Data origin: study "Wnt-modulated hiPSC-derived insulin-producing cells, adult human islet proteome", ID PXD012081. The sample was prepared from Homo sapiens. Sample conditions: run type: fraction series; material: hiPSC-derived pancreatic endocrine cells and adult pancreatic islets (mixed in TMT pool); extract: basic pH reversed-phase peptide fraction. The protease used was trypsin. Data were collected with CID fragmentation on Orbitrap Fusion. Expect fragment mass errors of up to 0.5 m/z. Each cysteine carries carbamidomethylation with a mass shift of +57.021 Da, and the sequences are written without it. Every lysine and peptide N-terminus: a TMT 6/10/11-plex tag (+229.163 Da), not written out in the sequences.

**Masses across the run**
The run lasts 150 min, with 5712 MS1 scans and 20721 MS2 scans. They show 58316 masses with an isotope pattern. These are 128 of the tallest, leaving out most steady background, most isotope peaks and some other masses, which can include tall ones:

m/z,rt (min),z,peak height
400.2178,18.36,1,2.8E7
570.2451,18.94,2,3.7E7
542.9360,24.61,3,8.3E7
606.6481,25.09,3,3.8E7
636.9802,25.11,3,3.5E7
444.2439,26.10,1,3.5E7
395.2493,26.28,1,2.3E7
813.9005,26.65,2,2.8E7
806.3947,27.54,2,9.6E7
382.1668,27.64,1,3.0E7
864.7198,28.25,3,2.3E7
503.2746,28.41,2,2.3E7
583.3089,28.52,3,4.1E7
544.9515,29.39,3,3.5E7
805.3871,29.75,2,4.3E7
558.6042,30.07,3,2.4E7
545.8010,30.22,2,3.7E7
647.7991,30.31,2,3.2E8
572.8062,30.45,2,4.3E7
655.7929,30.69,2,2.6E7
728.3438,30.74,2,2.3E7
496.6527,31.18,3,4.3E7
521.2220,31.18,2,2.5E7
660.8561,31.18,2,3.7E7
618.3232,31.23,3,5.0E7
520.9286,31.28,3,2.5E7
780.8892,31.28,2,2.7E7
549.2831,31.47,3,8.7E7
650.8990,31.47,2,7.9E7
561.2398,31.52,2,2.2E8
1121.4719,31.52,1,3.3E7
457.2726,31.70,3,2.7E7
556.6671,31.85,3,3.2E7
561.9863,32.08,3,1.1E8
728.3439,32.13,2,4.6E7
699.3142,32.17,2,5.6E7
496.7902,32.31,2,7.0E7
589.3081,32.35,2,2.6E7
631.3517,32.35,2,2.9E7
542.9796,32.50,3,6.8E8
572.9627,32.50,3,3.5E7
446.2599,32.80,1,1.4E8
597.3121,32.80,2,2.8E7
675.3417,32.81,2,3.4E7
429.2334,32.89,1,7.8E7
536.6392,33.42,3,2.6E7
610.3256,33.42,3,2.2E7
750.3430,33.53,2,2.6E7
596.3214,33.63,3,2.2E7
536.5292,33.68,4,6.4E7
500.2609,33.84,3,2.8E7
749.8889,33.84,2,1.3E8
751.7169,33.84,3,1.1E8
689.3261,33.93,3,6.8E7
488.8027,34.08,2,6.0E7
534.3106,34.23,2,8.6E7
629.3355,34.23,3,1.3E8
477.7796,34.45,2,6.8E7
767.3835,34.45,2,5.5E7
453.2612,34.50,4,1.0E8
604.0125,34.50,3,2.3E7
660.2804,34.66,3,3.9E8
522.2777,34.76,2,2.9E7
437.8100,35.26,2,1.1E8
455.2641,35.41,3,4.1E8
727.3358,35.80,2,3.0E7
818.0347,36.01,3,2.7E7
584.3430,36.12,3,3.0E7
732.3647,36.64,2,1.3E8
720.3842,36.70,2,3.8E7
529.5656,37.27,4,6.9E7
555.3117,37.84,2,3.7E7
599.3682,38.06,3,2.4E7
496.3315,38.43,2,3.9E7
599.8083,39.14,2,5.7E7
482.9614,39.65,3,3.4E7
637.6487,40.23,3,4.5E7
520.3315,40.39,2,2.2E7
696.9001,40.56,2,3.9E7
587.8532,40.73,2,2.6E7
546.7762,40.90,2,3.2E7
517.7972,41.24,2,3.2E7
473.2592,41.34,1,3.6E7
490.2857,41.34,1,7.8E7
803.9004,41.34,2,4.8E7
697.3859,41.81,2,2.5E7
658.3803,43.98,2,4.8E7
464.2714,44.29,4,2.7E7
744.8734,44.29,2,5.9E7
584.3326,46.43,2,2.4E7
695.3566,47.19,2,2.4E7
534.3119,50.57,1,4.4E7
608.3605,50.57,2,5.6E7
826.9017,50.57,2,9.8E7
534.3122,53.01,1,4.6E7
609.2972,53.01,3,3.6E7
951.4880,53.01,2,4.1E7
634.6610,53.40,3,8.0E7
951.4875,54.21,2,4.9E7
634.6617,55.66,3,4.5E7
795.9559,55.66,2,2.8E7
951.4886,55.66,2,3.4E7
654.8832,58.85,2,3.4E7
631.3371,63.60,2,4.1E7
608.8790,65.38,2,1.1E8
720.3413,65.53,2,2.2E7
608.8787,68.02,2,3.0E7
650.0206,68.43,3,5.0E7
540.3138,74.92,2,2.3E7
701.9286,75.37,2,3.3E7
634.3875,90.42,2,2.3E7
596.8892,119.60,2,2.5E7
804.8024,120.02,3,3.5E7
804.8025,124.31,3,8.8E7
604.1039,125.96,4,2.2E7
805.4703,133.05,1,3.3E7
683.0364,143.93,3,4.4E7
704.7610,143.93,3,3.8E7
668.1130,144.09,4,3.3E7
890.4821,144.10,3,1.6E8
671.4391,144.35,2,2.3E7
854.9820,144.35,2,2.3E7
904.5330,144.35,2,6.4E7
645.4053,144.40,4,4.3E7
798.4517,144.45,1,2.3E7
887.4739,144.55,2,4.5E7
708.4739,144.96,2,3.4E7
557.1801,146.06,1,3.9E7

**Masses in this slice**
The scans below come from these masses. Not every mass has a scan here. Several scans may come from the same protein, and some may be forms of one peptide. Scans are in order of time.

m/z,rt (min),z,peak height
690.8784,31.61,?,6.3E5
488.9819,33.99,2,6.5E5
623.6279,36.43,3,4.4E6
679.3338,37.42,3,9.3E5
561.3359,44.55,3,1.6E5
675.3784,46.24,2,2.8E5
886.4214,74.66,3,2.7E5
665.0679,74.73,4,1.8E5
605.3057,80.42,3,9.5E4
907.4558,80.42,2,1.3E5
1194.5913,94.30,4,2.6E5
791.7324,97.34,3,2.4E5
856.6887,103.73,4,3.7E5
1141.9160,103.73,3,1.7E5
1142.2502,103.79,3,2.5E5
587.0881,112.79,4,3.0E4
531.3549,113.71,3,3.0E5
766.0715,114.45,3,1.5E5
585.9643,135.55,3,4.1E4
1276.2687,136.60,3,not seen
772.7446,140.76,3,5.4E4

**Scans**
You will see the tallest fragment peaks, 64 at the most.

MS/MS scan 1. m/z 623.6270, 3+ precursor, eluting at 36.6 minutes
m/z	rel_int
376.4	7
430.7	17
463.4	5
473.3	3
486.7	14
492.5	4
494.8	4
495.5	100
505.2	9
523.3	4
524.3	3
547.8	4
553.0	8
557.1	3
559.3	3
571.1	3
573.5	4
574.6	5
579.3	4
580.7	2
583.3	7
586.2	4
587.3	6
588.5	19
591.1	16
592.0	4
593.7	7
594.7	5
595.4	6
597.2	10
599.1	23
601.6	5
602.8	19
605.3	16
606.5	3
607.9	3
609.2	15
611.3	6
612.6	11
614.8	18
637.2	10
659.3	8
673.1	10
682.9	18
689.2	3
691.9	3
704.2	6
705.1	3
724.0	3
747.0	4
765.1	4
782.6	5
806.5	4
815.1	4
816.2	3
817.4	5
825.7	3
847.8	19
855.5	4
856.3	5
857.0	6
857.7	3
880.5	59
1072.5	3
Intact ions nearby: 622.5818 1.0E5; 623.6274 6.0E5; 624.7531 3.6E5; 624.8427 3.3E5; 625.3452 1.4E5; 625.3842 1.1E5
Sequence: CDMEDERVISTER
Probability correct: 99%
Protein: Ras-related protein Rab-3C (RAB3C, Q96E17)
Peaks accounted for: 430.7 = y7^2; 486.7 = y8-17^2 or y8-18^2; 495.5 = y8^2; 505.2 = b2 or b6^2; 587.3 = y5-18; 605.3 = y5; 682.9 = y11^2; 847.8 = b12^2; 880.5 = b5

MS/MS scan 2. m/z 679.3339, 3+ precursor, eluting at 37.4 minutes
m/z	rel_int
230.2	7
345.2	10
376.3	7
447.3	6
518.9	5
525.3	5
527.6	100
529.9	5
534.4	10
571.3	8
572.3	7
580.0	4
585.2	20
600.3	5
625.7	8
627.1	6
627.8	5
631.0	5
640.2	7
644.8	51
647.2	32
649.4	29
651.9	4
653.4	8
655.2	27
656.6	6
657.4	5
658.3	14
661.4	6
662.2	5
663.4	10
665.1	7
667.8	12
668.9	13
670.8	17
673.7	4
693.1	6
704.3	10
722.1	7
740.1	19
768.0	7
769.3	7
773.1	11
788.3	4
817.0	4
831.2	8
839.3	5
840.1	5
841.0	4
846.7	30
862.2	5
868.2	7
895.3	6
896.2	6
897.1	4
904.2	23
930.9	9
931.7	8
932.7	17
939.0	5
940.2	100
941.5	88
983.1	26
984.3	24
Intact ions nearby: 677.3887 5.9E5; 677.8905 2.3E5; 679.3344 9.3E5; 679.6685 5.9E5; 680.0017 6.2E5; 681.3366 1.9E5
Sequence: DFCSEDCCKK
Probability correct: 99%
Protein: Zinc finger MYM-type protein 2 (ZMYM2, Q9UBW7)
Peaks accounted for: 345.2 = b1; 376.3 = y1; 527.6 = y4^2; 585.2 = y5^2; 649.4 = y6^2; 693.1 = y7^2; 773.1 = y8^2; 846.7 = y9^2

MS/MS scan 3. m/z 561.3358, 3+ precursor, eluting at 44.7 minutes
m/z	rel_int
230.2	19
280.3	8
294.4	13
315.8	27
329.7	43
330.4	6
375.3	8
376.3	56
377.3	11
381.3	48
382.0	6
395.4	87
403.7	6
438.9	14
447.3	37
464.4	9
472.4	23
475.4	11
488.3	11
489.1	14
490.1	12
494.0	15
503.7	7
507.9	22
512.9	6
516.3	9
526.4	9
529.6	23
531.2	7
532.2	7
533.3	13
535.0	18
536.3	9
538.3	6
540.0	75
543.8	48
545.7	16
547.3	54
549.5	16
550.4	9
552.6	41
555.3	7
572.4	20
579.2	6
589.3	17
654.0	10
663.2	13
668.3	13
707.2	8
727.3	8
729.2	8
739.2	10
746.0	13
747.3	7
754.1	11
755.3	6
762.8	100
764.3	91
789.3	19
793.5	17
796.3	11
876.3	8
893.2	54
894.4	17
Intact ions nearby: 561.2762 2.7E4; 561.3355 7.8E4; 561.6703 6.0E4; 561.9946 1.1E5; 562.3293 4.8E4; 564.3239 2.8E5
Sequence: KAMPGAEYK
Probability correct: 99%
Protein: RRP12-like protein (RRP12, Q5JTH9)
Peaks accounted for: 294.4 = b1^2; 329.7 = b2^2; 376.3 = y1; 377.3 = y1+i; 395.4 = b3^2; 447.3 = y6^2; 472.4 = b5^2; 503.7 = y7-18^2; 507.9 = b6^2; 512.9 = y7^2; 555.3 = precursor-18^3; 572.4 = b7^2; 654.0 = b8^2; 668.3 = y3; 739.2 = y4; 789.3 = b3; 796.3 = y5; 893.2 = y6; 894.4 = y6+i

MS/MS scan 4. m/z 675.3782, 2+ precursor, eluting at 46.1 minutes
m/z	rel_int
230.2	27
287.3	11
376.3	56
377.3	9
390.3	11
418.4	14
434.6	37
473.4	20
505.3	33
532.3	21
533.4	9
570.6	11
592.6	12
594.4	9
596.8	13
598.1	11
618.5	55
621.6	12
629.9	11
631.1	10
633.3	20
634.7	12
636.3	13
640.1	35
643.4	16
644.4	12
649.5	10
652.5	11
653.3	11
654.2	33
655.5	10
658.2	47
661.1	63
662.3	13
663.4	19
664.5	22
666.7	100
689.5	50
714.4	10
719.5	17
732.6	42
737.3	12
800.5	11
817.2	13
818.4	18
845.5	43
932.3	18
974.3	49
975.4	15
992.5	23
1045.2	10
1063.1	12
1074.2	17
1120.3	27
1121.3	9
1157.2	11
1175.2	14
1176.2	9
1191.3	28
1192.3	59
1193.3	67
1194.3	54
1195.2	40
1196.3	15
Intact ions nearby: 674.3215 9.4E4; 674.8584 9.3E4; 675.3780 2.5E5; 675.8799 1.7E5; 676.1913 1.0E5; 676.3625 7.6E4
Sequence: GMNEALEK
Probability correct: 99%
Protein: Neurofilament light polypeptide (NEFL, P07196)
Peaks accounted for: 287.3 = b1; 376.3 = y1; 377.3 = y1+i; 390.3 = a2; 418.4 = b2; 505.3 = y2; 532.3 = b3; 533.4 = b3+i; 618.5 = y3; 633.3 = a4; 643.4 = b4-18; 666.7 = precursor-18^2; 689.5 = y4; 714.4 = b5-18; 800.5 = y5-18; 818.4 = y5; 845.5 = b6

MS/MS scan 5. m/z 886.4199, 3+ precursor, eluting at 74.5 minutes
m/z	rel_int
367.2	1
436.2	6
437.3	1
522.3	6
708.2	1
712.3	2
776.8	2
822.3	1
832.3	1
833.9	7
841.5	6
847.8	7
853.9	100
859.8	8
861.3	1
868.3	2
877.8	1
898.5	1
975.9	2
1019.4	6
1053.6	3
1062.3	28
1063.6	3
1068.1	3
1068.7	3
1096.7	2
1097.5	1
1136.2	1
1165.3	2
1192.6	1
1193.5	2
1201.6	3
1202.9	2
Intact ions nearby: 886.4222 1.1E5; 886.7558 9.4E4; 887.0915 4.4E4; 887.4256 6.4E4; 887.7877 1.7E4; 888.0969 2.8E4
Sequence: HS(+79.97)PTEDEESAKAEADAYIR
Probability correct: 98%
Protein: Microtubule-associated protein 1B (MAP1B, P46821)
Peaks accounted for: 436.2 = b2-98; 437.3 = b2-98+i; 522.3 = y4; 841.5 = y13^2; 853.9 = precursor-98^3; 1019.4 = b15-98^2; 1053.6 = y17-18^2; 1062.3 = y17^2; 1068.7 = b15^2

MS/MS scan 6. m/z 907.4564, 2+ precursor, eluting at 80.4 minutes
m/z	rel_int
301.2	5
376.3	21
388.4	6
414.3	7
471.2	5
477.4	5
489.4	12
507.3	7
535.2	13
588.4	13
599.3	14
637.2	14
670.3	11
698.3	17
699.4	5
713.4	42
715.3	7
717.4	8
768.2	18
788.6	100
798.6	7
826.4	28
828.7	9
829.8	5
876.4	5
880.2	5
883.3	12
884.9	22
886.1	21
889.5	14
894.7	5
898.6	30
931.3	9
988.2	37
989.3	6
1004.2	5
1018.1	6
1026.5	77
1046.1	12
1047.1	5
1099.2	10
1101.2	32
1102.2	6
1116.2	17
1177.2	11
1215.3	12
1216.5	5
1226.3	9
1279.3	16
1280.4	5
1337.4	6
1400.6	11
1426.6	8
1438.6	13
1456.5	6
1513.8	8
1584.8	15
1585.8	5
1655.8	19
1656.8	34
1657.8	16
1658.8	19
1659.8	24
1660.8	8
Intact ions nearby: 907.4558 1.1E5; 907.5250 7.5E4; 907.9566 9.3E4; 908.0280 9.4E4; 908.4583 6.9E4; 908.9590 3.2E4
Sequence: GTFYQGYMCTK
Probability correct: 99%
Protein: Guanine nucleotide exchange factor VAV2 (VAV2, P52735)
Peaks accounted for: 376.3 = y1; 388.4 = b2; 477.4 = y2; 507.3 = a3; 535.2 = b3; 637.2 = y3; 670.3 = a4; 698.3 = b4; 699.4 = b4+i; 713.4 = y9^2; 768.2 = y4; 826.4 = b5; 883.3 = b6; 898.6 = precursor-18^2; 931.3 = y5; 988.2 = y6; 989.3 = y6+i; 1116.2 = y7; 1279.3 = y8; 1280.4 = y8+i; 1337.4 = b9; 1426.6 = y9; 1438.6 = b10

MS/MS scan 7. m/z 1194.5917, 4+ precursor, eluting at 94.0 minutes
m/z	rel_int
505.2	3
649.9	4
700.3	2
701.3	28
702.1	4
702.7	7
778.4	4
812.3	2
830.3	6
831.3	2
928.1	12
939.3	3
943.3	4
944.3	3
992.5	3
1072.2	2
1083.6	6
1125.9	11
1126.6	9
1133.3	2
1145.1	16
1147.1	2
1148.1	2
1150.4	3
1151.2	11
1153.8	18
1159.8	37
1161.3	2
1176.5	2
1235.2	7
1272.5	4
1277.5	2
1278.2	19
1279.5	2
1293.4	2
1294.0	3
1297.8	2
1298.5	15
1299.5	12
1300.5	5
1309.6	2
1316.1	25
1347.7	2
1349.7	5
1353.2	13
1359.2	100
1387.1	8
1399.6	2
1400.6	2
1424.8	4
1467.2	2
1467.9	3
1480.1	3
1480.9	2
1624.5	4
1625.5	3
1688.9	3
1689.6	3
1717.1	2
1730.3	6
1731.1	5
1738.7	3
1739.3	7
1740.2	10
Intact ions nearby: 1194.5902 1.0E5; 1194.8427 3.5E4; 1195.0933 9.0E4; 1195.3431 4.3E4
Sequence: EREVTKGPAESPDEGITTTEGEGECEQTPEELEPVEK at M+1
Probability correct: 85%
Protein: Microtubule-associated protein 1B (MAP1B, P46821)
Peaks accounted for: 505.2 = y2; 649.9 = y9^2; 700.3 = y10^2; 701.3 = y4; 702.1 = y4+i; 778.4 = b10^2; 830.3 = y5; 831.3 = y5+i; 928.1 = b13^2; 943.3 = y6; 944.3 = y6+i; 992.5 = b14^2; 1125.9 = b27^3; 1150.4 = y18-18^2; 1151.2 = y18-17^2; 1153.8 = b28-17^3 or b28-18^3; 1159.8 = y18^2 or b28^3; 1278.2 = b31^3; 1298.5 = y9; 1299.5 = y9+i; 1399.6 = y10; 1400.6 = y10+i; 1738.7 = b28^2

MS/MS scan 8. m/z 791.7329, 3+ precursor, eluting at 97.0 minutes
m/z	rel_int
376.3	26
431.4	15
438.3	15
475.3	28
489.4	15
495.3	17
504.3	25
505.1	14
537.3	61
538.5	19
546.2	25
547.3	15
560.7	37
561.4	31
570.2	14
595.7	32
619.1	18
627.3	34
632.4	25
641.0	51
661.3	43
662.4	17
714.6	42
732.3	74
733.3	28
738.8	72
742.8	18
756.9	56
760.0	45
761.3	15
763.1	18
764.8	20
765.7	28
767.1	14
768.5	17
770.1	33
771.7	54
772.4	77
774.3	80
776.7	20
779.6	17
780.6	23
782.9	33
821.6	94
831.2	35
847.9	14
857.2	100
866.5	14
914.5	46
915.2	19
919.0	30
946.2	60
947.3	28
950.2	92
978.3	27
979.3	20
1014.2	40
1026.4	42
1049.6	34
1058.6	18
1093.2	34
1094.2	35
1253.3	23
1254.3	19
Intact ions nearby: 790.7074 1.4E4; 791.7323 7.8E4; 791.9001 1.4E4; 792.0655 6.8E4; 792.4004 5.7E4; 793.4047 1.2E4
Sequence: HAVPSATNLCFDVADAGAATR
Probability correct: 99%
Protein: 4-hydroxyphenylpyruvate dioxygenase-like protein (HPDL, Q96IR7)
Peaks accounted for: 438.3 = b2 or b7-18^2; 475.3 = y5; 504.3 = b8^2; 537.3 = b3; 538.5 = b3+i; 546.2 = y6; 560.7 = b9^2; 627.3 = y12^2; 641.0 = b10^2; 661.3 = y7; 662.4 = y7+i; 714.6 = b11^2; 732.3 = y8; 733.3 = y8+i; 771.7 = b12^2; 821.6 = b13^2; 831.2 = y9; 847.9 = b14-18^2; 857.2 = b14^2; 914.5 = b15^2; 919.0 = y18^2; 946.2 = y10; 947.3 = y10+i; 950.2 = b16^2; 978.3 = b17^2; 1014.2 = b18^2; 1049.6 = b19^2; 1253.3 = y12; 1254.3 = y12+i

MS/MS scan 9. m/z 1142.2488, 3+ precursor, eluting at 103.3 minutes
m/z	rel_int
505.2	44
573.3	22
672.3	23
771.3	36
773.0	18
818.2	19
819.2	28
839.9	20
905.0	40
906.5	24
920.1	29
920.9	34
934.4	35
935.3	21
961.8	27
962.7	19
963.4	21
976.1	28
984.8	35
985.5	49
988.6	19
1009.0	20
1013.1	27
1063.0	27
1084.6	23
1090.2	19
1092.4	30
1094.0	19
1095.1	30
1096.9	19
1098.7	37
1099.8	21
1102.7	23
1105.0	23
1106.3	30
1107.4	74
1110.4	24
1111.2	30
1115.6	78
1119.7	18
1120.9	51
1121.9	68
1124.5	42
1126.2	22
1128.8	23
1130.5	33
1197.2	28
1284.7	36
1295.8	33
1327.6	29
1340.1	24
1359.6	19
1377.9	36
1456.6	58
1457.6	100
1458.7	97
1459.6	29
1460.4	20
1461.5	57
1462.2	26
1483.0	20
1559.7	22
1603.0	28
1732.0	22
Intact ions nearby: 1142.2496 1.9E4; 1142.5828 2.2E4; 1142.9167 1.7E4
Sequence: TLEVVSPSQSVTGSAGHTPYYQSPTDEK at M+1
Probability correct: 60%
Other contenders: TLEVVSPSQ(+0.98)SVTGSAGHTPYYQSPTDEK (5%); TLEVVSPSQSVTGSAGHTPYYQ(+0.98)SPTDEK (5%)
Protein: Microtubule-associated protein 1B (MAP1B, P46821), if the peptide is right
Peaks accounted for (top candidate): 505.2 = y2; 573.3 = b3; 672.3 = b4; 771.3 = b5; 934.4 = b17^2; 984.8 = b18^2; 1359.6 = y9; 1456.6 = y10; 1457.6 = b12; 1458.7 = b12+i

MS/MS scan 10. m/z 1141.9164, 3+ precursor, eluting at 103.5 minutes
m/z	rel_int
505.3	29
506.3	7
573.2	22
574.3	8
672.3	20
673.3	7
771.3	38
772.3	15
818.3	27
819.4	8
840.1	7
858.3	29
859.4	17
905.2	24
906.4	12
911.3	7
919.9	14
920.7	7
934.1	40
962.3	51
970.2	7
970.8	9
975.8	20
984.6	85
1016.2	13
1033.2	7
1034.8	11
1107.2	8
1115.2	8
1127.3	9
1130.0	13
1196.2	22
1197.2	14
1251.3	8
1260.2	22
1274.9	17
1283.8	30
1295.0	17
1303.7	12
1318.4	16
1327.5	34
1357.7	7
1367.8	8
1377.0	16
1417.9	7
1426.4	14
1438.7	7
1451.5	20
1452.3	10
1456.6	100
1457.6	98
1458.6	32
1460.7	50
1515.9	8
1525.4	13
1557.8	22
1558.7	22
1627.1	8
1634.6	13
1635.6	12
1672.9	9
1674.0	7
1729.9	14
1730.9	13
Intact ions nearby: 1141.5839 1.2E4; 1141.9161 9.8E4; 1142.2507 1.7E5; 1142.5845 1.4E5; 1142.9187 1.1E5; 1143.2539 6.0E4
Sequence: TLEVVSPSQSVTGSAGHTPYYQSPTDEK
Probability correct: 99%
Protein: Microtubule-associated protein 1B (MAP1B, P46821)
Peaks accounted for: 505.3 = y2; 506.3 = y2+i; 573.2 = b3; 574.3 = b3+i; 672.3 = b4; 673.3 = b4+i; 771.3 = b5; 772.3 = b5+i; 818.3 = y5; 819.4 = y5+i; 858.3 = b6; 859.4 = b6+i; 905.2 = y6; 906.4 = y6+i; 934.1 = b17^2; 984.6 = b18^2; 1034.8 = y17^2; 1127.3 = y19^2; 1196.2 = b21^2; 1251.3 = b22-18^2; 1260.2 = b22^2; 1283.8 = y22^2; 1303.7 = b23^2; 1327.5 = y23^2; 1367.8 = y24-18^2; 1377.0 = y24^2; 1426.4 = y25^2; 1438.7 = y10-18; 1456.6 = y10; 1460.7 = b26^2; 1515.9 = b27-18^2; 1557.8 = y11; 1558.7 = y11+i; 1672.9 = b15; 1674.0 = b15+i; 1729.9 = b16; 1730.9 = b16+i

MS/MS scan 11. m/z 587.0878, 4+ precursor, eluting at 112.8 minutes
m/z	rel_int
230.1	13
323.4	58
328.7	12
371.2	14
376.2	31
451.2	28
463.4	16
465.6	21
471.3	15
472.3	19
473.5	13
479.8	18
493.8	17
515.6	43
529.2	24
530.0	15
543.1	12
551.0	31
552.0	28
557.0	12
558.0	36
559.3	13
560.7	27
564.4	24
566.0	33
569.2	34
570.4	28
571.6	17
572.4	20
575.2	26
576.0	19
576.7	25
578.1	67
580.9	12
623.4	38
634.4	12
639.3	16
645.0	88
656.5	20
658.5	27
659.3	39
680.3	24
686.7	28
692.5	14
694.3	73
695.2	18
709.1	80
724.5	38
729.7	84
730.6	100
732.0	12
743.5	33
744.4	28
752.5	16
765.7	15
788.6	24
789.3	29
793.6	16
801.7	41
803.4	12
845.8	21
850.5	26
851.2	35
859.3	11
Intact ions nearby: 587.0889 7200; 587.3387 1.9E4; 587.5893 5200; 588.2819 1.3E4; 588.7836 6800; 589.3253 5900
Sequence: RAAQLCGAGMAAVVDKIR
Probability correct: 99%
Protein: Hexokinase-1 (HK1, P19367)
Peaks accounted for: 323.4 = y3^2; 328.7 = b4^2; 465.6 = b6^2; 493.8 = b7^2; 515.6 = y7^2; 551.0 = y8^2; 558.0 = b9^2; 623.4 = b10^2; 645.0 = y10^2; 656.5 = b4; 659.3 = b11^2; 694.3 = b12^2; 709.1 = y12^2; 724.5 = b17^3; 793.6 = b14^2; 851.2 = b15^2

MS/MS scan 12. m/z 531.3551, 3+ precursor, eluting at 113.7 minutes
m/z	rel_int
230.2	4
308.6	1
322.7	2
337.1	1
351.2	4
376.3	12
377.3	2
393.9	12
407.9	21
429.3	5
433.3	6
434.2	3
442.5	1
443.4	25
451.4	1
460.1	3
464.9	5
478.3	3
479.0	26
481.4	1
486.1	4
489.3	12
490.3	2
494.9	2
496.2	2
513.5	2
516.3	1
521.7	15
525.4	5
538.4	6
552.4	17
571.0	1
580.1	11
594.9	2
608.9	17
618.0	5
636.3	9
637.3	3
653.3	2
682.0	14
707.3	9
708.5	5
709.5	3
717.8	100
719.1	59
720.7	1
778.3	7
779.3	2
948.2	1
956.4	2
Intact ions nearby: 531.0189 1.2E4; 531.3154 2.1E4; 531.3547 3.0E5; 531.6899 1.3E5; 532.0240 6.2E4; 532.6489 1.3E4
Sequence: GKGLAAFLK
Probability correct: 99%
Protein: Splicing factor 3B subunit 1 (SF3B1, O75533)
Peaks accounted for: 351.2 = b3^2; 376.3 = y1; 377.3 = y1+i; 407.9 = b4^2; 443.4 = b5^2; 479.0 = b6^2; 489.3 = y2; 490.3 = y2+i; 525.4 = precursor-18^3; 552.4 = b7^2; 608.9 = b8^2; 636.3 = y3; 637.3 = y3+i; 707.3 = y4; 708.5 = y4+i; 778.3 = y5; 779.3 = y5+i; 956.4 = b6

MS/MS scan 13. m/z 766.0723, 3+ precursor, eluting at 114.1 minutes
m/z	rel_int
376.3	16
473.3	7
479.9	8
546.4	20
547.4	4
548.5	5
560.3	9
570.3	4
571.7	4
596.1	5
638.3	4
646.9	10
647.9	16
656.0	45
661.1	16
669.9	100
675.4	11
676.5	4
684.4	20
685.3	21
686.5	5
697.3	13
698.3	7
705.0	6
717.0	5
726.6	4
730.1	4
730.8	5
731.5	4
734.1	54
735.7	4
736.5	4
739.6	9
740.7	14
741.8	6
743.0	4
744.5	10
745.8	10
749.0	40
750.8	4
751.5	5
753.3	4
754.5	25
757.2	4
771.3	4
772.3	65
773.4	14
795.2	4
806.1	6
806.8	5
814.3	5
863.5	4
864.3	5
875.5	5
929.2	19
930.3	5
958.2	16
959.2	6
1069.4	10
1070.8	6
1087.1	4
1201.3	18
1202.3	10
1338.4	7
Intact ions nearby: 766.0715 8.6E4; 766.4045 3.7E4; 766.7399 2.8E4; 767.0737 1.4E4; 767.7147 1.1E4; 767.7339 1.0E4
Sequence: NLIDEDGTNHWPEGLK
Probability correct: 99%
Protein: Ran-binding protein 6 (RANBP6, O60518)
Peaks accounted for: 376.3 = y1; 479.9 = y6^2; 546.4 = y3; 547.4 = y3+i; 570.3 = b3; 646.9 = y9-18^2; 656.0 = y9^2; 661.1 = b10-18^2 or b10-17^2; 669.9 = b10^2; 675.4 = y4; 676.5 = y4+i; 684.4 = y10^2; 685.3 = b4; 686.5 = b4+i; 772.3 = y5; 773.4 = y5+i; 814.3 = b5; 929.2 = b6; 930.3 = b6+i; 1069.4 = b8-18; 1201.3 = b9; 1202.3 = b9+i; 1338.4 = b10

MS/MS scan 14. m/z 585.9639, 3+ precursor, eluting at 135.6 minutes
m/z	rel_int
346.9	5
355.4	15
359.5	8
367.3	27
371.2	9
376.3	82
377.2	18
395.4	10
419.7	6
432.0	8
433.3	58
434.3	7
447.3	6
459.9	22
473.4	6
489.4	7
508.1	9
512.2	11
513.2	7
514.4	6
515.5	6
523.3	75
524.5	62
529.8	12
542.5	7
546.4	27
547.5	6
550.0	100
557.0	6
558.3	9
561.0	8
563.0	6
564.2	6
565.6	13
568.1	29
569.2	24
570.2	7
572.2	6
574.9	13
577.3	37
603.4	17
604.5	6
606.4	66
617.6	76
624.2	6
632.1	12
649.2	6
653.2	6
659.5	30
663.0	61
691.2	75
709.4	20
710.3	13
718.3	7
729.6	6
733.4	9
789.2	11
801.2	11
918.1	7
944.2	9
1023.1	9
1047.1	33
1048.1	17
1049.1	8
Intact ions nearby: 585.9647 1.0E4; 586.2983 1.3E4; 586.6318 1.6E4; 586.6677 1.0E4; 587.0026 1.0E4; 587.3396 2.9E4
Sequence: NMQN(+0.98)AEEWFK
Probability correct: 60%
Other contenders: N(+0.98)MQNAEEWFK (30%); NMQ(+0.98)NAEEWFK (10%)
These differ only in where the modification sits.
Protein: Neurofilament light polypeptide (NEFL, P07196)
Peaks accounted for (top candidate): 355.4 = y3^2; 376.3 = y1; 377.2 = y1+i; 395.4 = b5^2; 419.7 = y4^2; 459.9 = b6^2; 523.3 = y2; 577.3 = y7^2; 617.6 = b8^2; 691.2 = b9^2; 709.4 = y3; 718.3 = b4

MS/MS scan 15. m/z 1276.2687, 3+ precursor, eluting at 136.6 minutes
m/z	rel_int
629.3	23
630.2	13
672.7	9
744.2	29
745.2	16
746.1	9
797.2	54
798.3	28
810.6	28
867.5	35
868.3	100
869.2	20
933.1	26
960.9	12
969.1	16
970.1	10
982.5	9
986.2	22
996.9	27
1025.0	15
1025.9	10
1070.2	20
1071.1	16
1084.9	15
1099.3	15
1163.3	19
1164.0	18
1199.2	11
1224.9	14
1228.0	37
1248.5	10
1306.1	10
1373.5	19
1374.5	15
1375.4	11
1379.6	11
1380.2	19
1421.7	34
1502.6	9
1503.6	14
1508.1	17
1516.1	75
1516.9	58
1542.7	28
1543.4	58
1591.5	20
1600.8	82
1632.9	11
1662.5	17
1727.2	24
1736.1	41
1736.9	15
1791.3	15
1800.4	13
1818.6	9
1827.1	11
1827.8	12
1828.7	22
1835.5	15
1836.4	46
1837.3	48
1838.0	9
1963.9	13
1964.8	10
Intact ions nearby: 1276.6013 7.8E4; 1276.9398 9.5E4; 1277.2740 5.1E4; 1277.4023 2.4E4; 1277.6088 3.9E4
Sequence: QGVDDIEKFEDEGAGFEESSETGDYEEK
Probability correct: 99%
Protein: Microtubule-associated protein 1B (MAP1B, P46821)
Peaks accounted for: 629.3 = b4; 744.2 = b5; 745.2 = b5+i; 797.2 = y4; 798.3 = y4+i; 810.6 = b10^2; 868.3 = b11^2; 960.9 = b13^2; 982.5 = y16^2; 986.2 = b7; 996.9 = b14^2; 1025.0 = b15^2; 1070.2 = y7; 1071.1 = y7+i; 1163.3 = b17^2; 1228.0 = b18^2; 1373.5 = y10; 1374.5 = y10+i; 1379.6 = b21^2; 1502.6 = y11; 1516.1 = b24^2; 1542.7 = y23^2; 1818.6 = y14-17; 1835.5 = y14

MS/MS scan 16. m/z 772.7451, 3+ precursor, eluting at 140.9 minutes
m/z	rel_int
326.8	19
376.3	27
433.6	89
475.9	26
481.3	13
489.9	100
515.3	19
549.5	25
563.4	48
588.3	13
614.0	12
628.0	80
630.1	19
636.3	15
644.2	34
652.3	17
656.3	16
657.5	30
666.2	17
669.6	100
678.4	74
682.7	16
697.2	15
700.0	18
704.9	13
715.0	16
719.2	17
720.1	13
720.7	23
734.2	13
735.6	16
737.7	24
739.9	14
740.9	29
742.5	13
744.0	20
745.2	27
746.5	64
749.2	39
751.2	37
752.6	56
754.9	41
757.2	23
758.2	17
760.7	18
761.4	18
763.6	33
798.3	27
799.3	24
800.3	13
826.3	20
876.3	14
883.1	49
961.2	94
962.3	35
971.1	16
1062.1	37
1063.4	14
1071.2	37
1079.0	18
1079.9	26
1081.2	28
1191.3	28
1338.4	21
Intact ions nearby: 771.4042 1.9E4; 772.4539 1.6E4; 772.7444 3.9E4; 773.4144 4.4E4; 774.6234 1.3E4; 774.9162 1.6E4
Sequence: N(+0.98)AVHVNLFETPVEAQYVR
Probability correct: 95%
Protein: Lactadherin (MFGE8, Q08431)
Peaks accounted for: 326.8 = b4^2; 376.3 = b5^2; 489.9 = b7^2; 563.4 = b8^2; 628.0 = b9^2; 636.3 = y5; 669.6 = y11^2; 678.4 = b10^2; 734.2 = b5-17; 751.2 = b5; 876.3 = b14^2; 961.2 = y8; 962.3 = y8+i; 1062.1 = y9; 1071.2 = b17^2; 1191.3 = y10; 1338.4 = y11

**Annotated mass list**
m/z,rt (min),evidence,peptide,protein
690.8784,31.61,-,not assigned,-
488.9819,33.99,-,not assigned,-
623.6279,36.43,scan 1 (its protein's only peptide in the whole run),CDMEDERVISTER,RAB3C (rests on one peptide)
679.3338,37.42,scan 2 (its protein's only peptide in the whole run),DFCSEDCCKK,ZMYM2 (rests on one peptide)
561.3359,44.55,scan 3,KAMPGAEYK,RRP12
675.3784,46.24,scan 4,GMNEALEK,NEFL
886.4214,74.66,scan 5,HS(+79.97)PTEDEESAKAEADAYIR,MAP1B
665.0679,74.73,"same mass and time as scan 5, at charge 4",HS(+79.97)PTEDEESAKAEADAYIR,MAP1B
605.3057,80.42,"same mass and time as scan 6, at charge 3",GTFYQGYMCTK,VAV2
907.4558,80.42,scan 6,GTFYQGYMCTK,VAV2
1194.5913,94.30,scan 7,EREVTKGPAESPDEGITTTEGEGECEQTPEELEPVEK at M+1,MAP1B
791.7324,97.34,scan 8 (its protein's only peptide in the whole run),HAVPSATNLCFDVADAGAATR,HPDL (rests on one peptide)
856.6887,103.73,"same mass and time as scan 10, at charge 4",TLEVVSPSQSVTGSAGHTPYYQSPTDEK,MAP1B
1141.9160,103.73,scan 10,TLEVVSPSQSVTGSAGHTPYYQSPTDEK,MAP1B
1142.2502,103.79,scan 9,TLEVVSPSQSVTGSAGHTPYYQSPTDEK at M+1 (uncertain),"MAP1B, if the peptide is right"
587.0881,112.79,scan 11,RAAQLCGAGMAAVVDKIR,HK1
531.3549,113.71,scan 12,GKGLAAFLK,SF3B1
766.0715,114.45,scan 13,NLIDEDGTNHWPEGLK,RANBP6
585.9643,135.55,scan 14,NMQN(+0.98)AEEWFK (site uncertain),NEFL
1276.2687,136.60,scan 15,QGVDDIEKFEDEGAGFEESSETGDYEEK,MAP1B
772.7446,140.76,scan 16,N(+0.98)AVHVNLFETPVEAQYVR,MFGE8

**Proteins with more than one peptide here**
- Scans 4 and 14: 2 peptides of Neurofilament light polypeptide (NEFL, P07196). These scans cover residues 272-281 and 324-331 of its 543 residues.
- Scans 5, 7, 10 and 15: 4 peptides of Microtubule-associated protein 1B (MAP1B, P46821). These scans cover residues 881-945, 969-987 and 1317-1344 of its 2468 residues. Scan 9 may belong here too.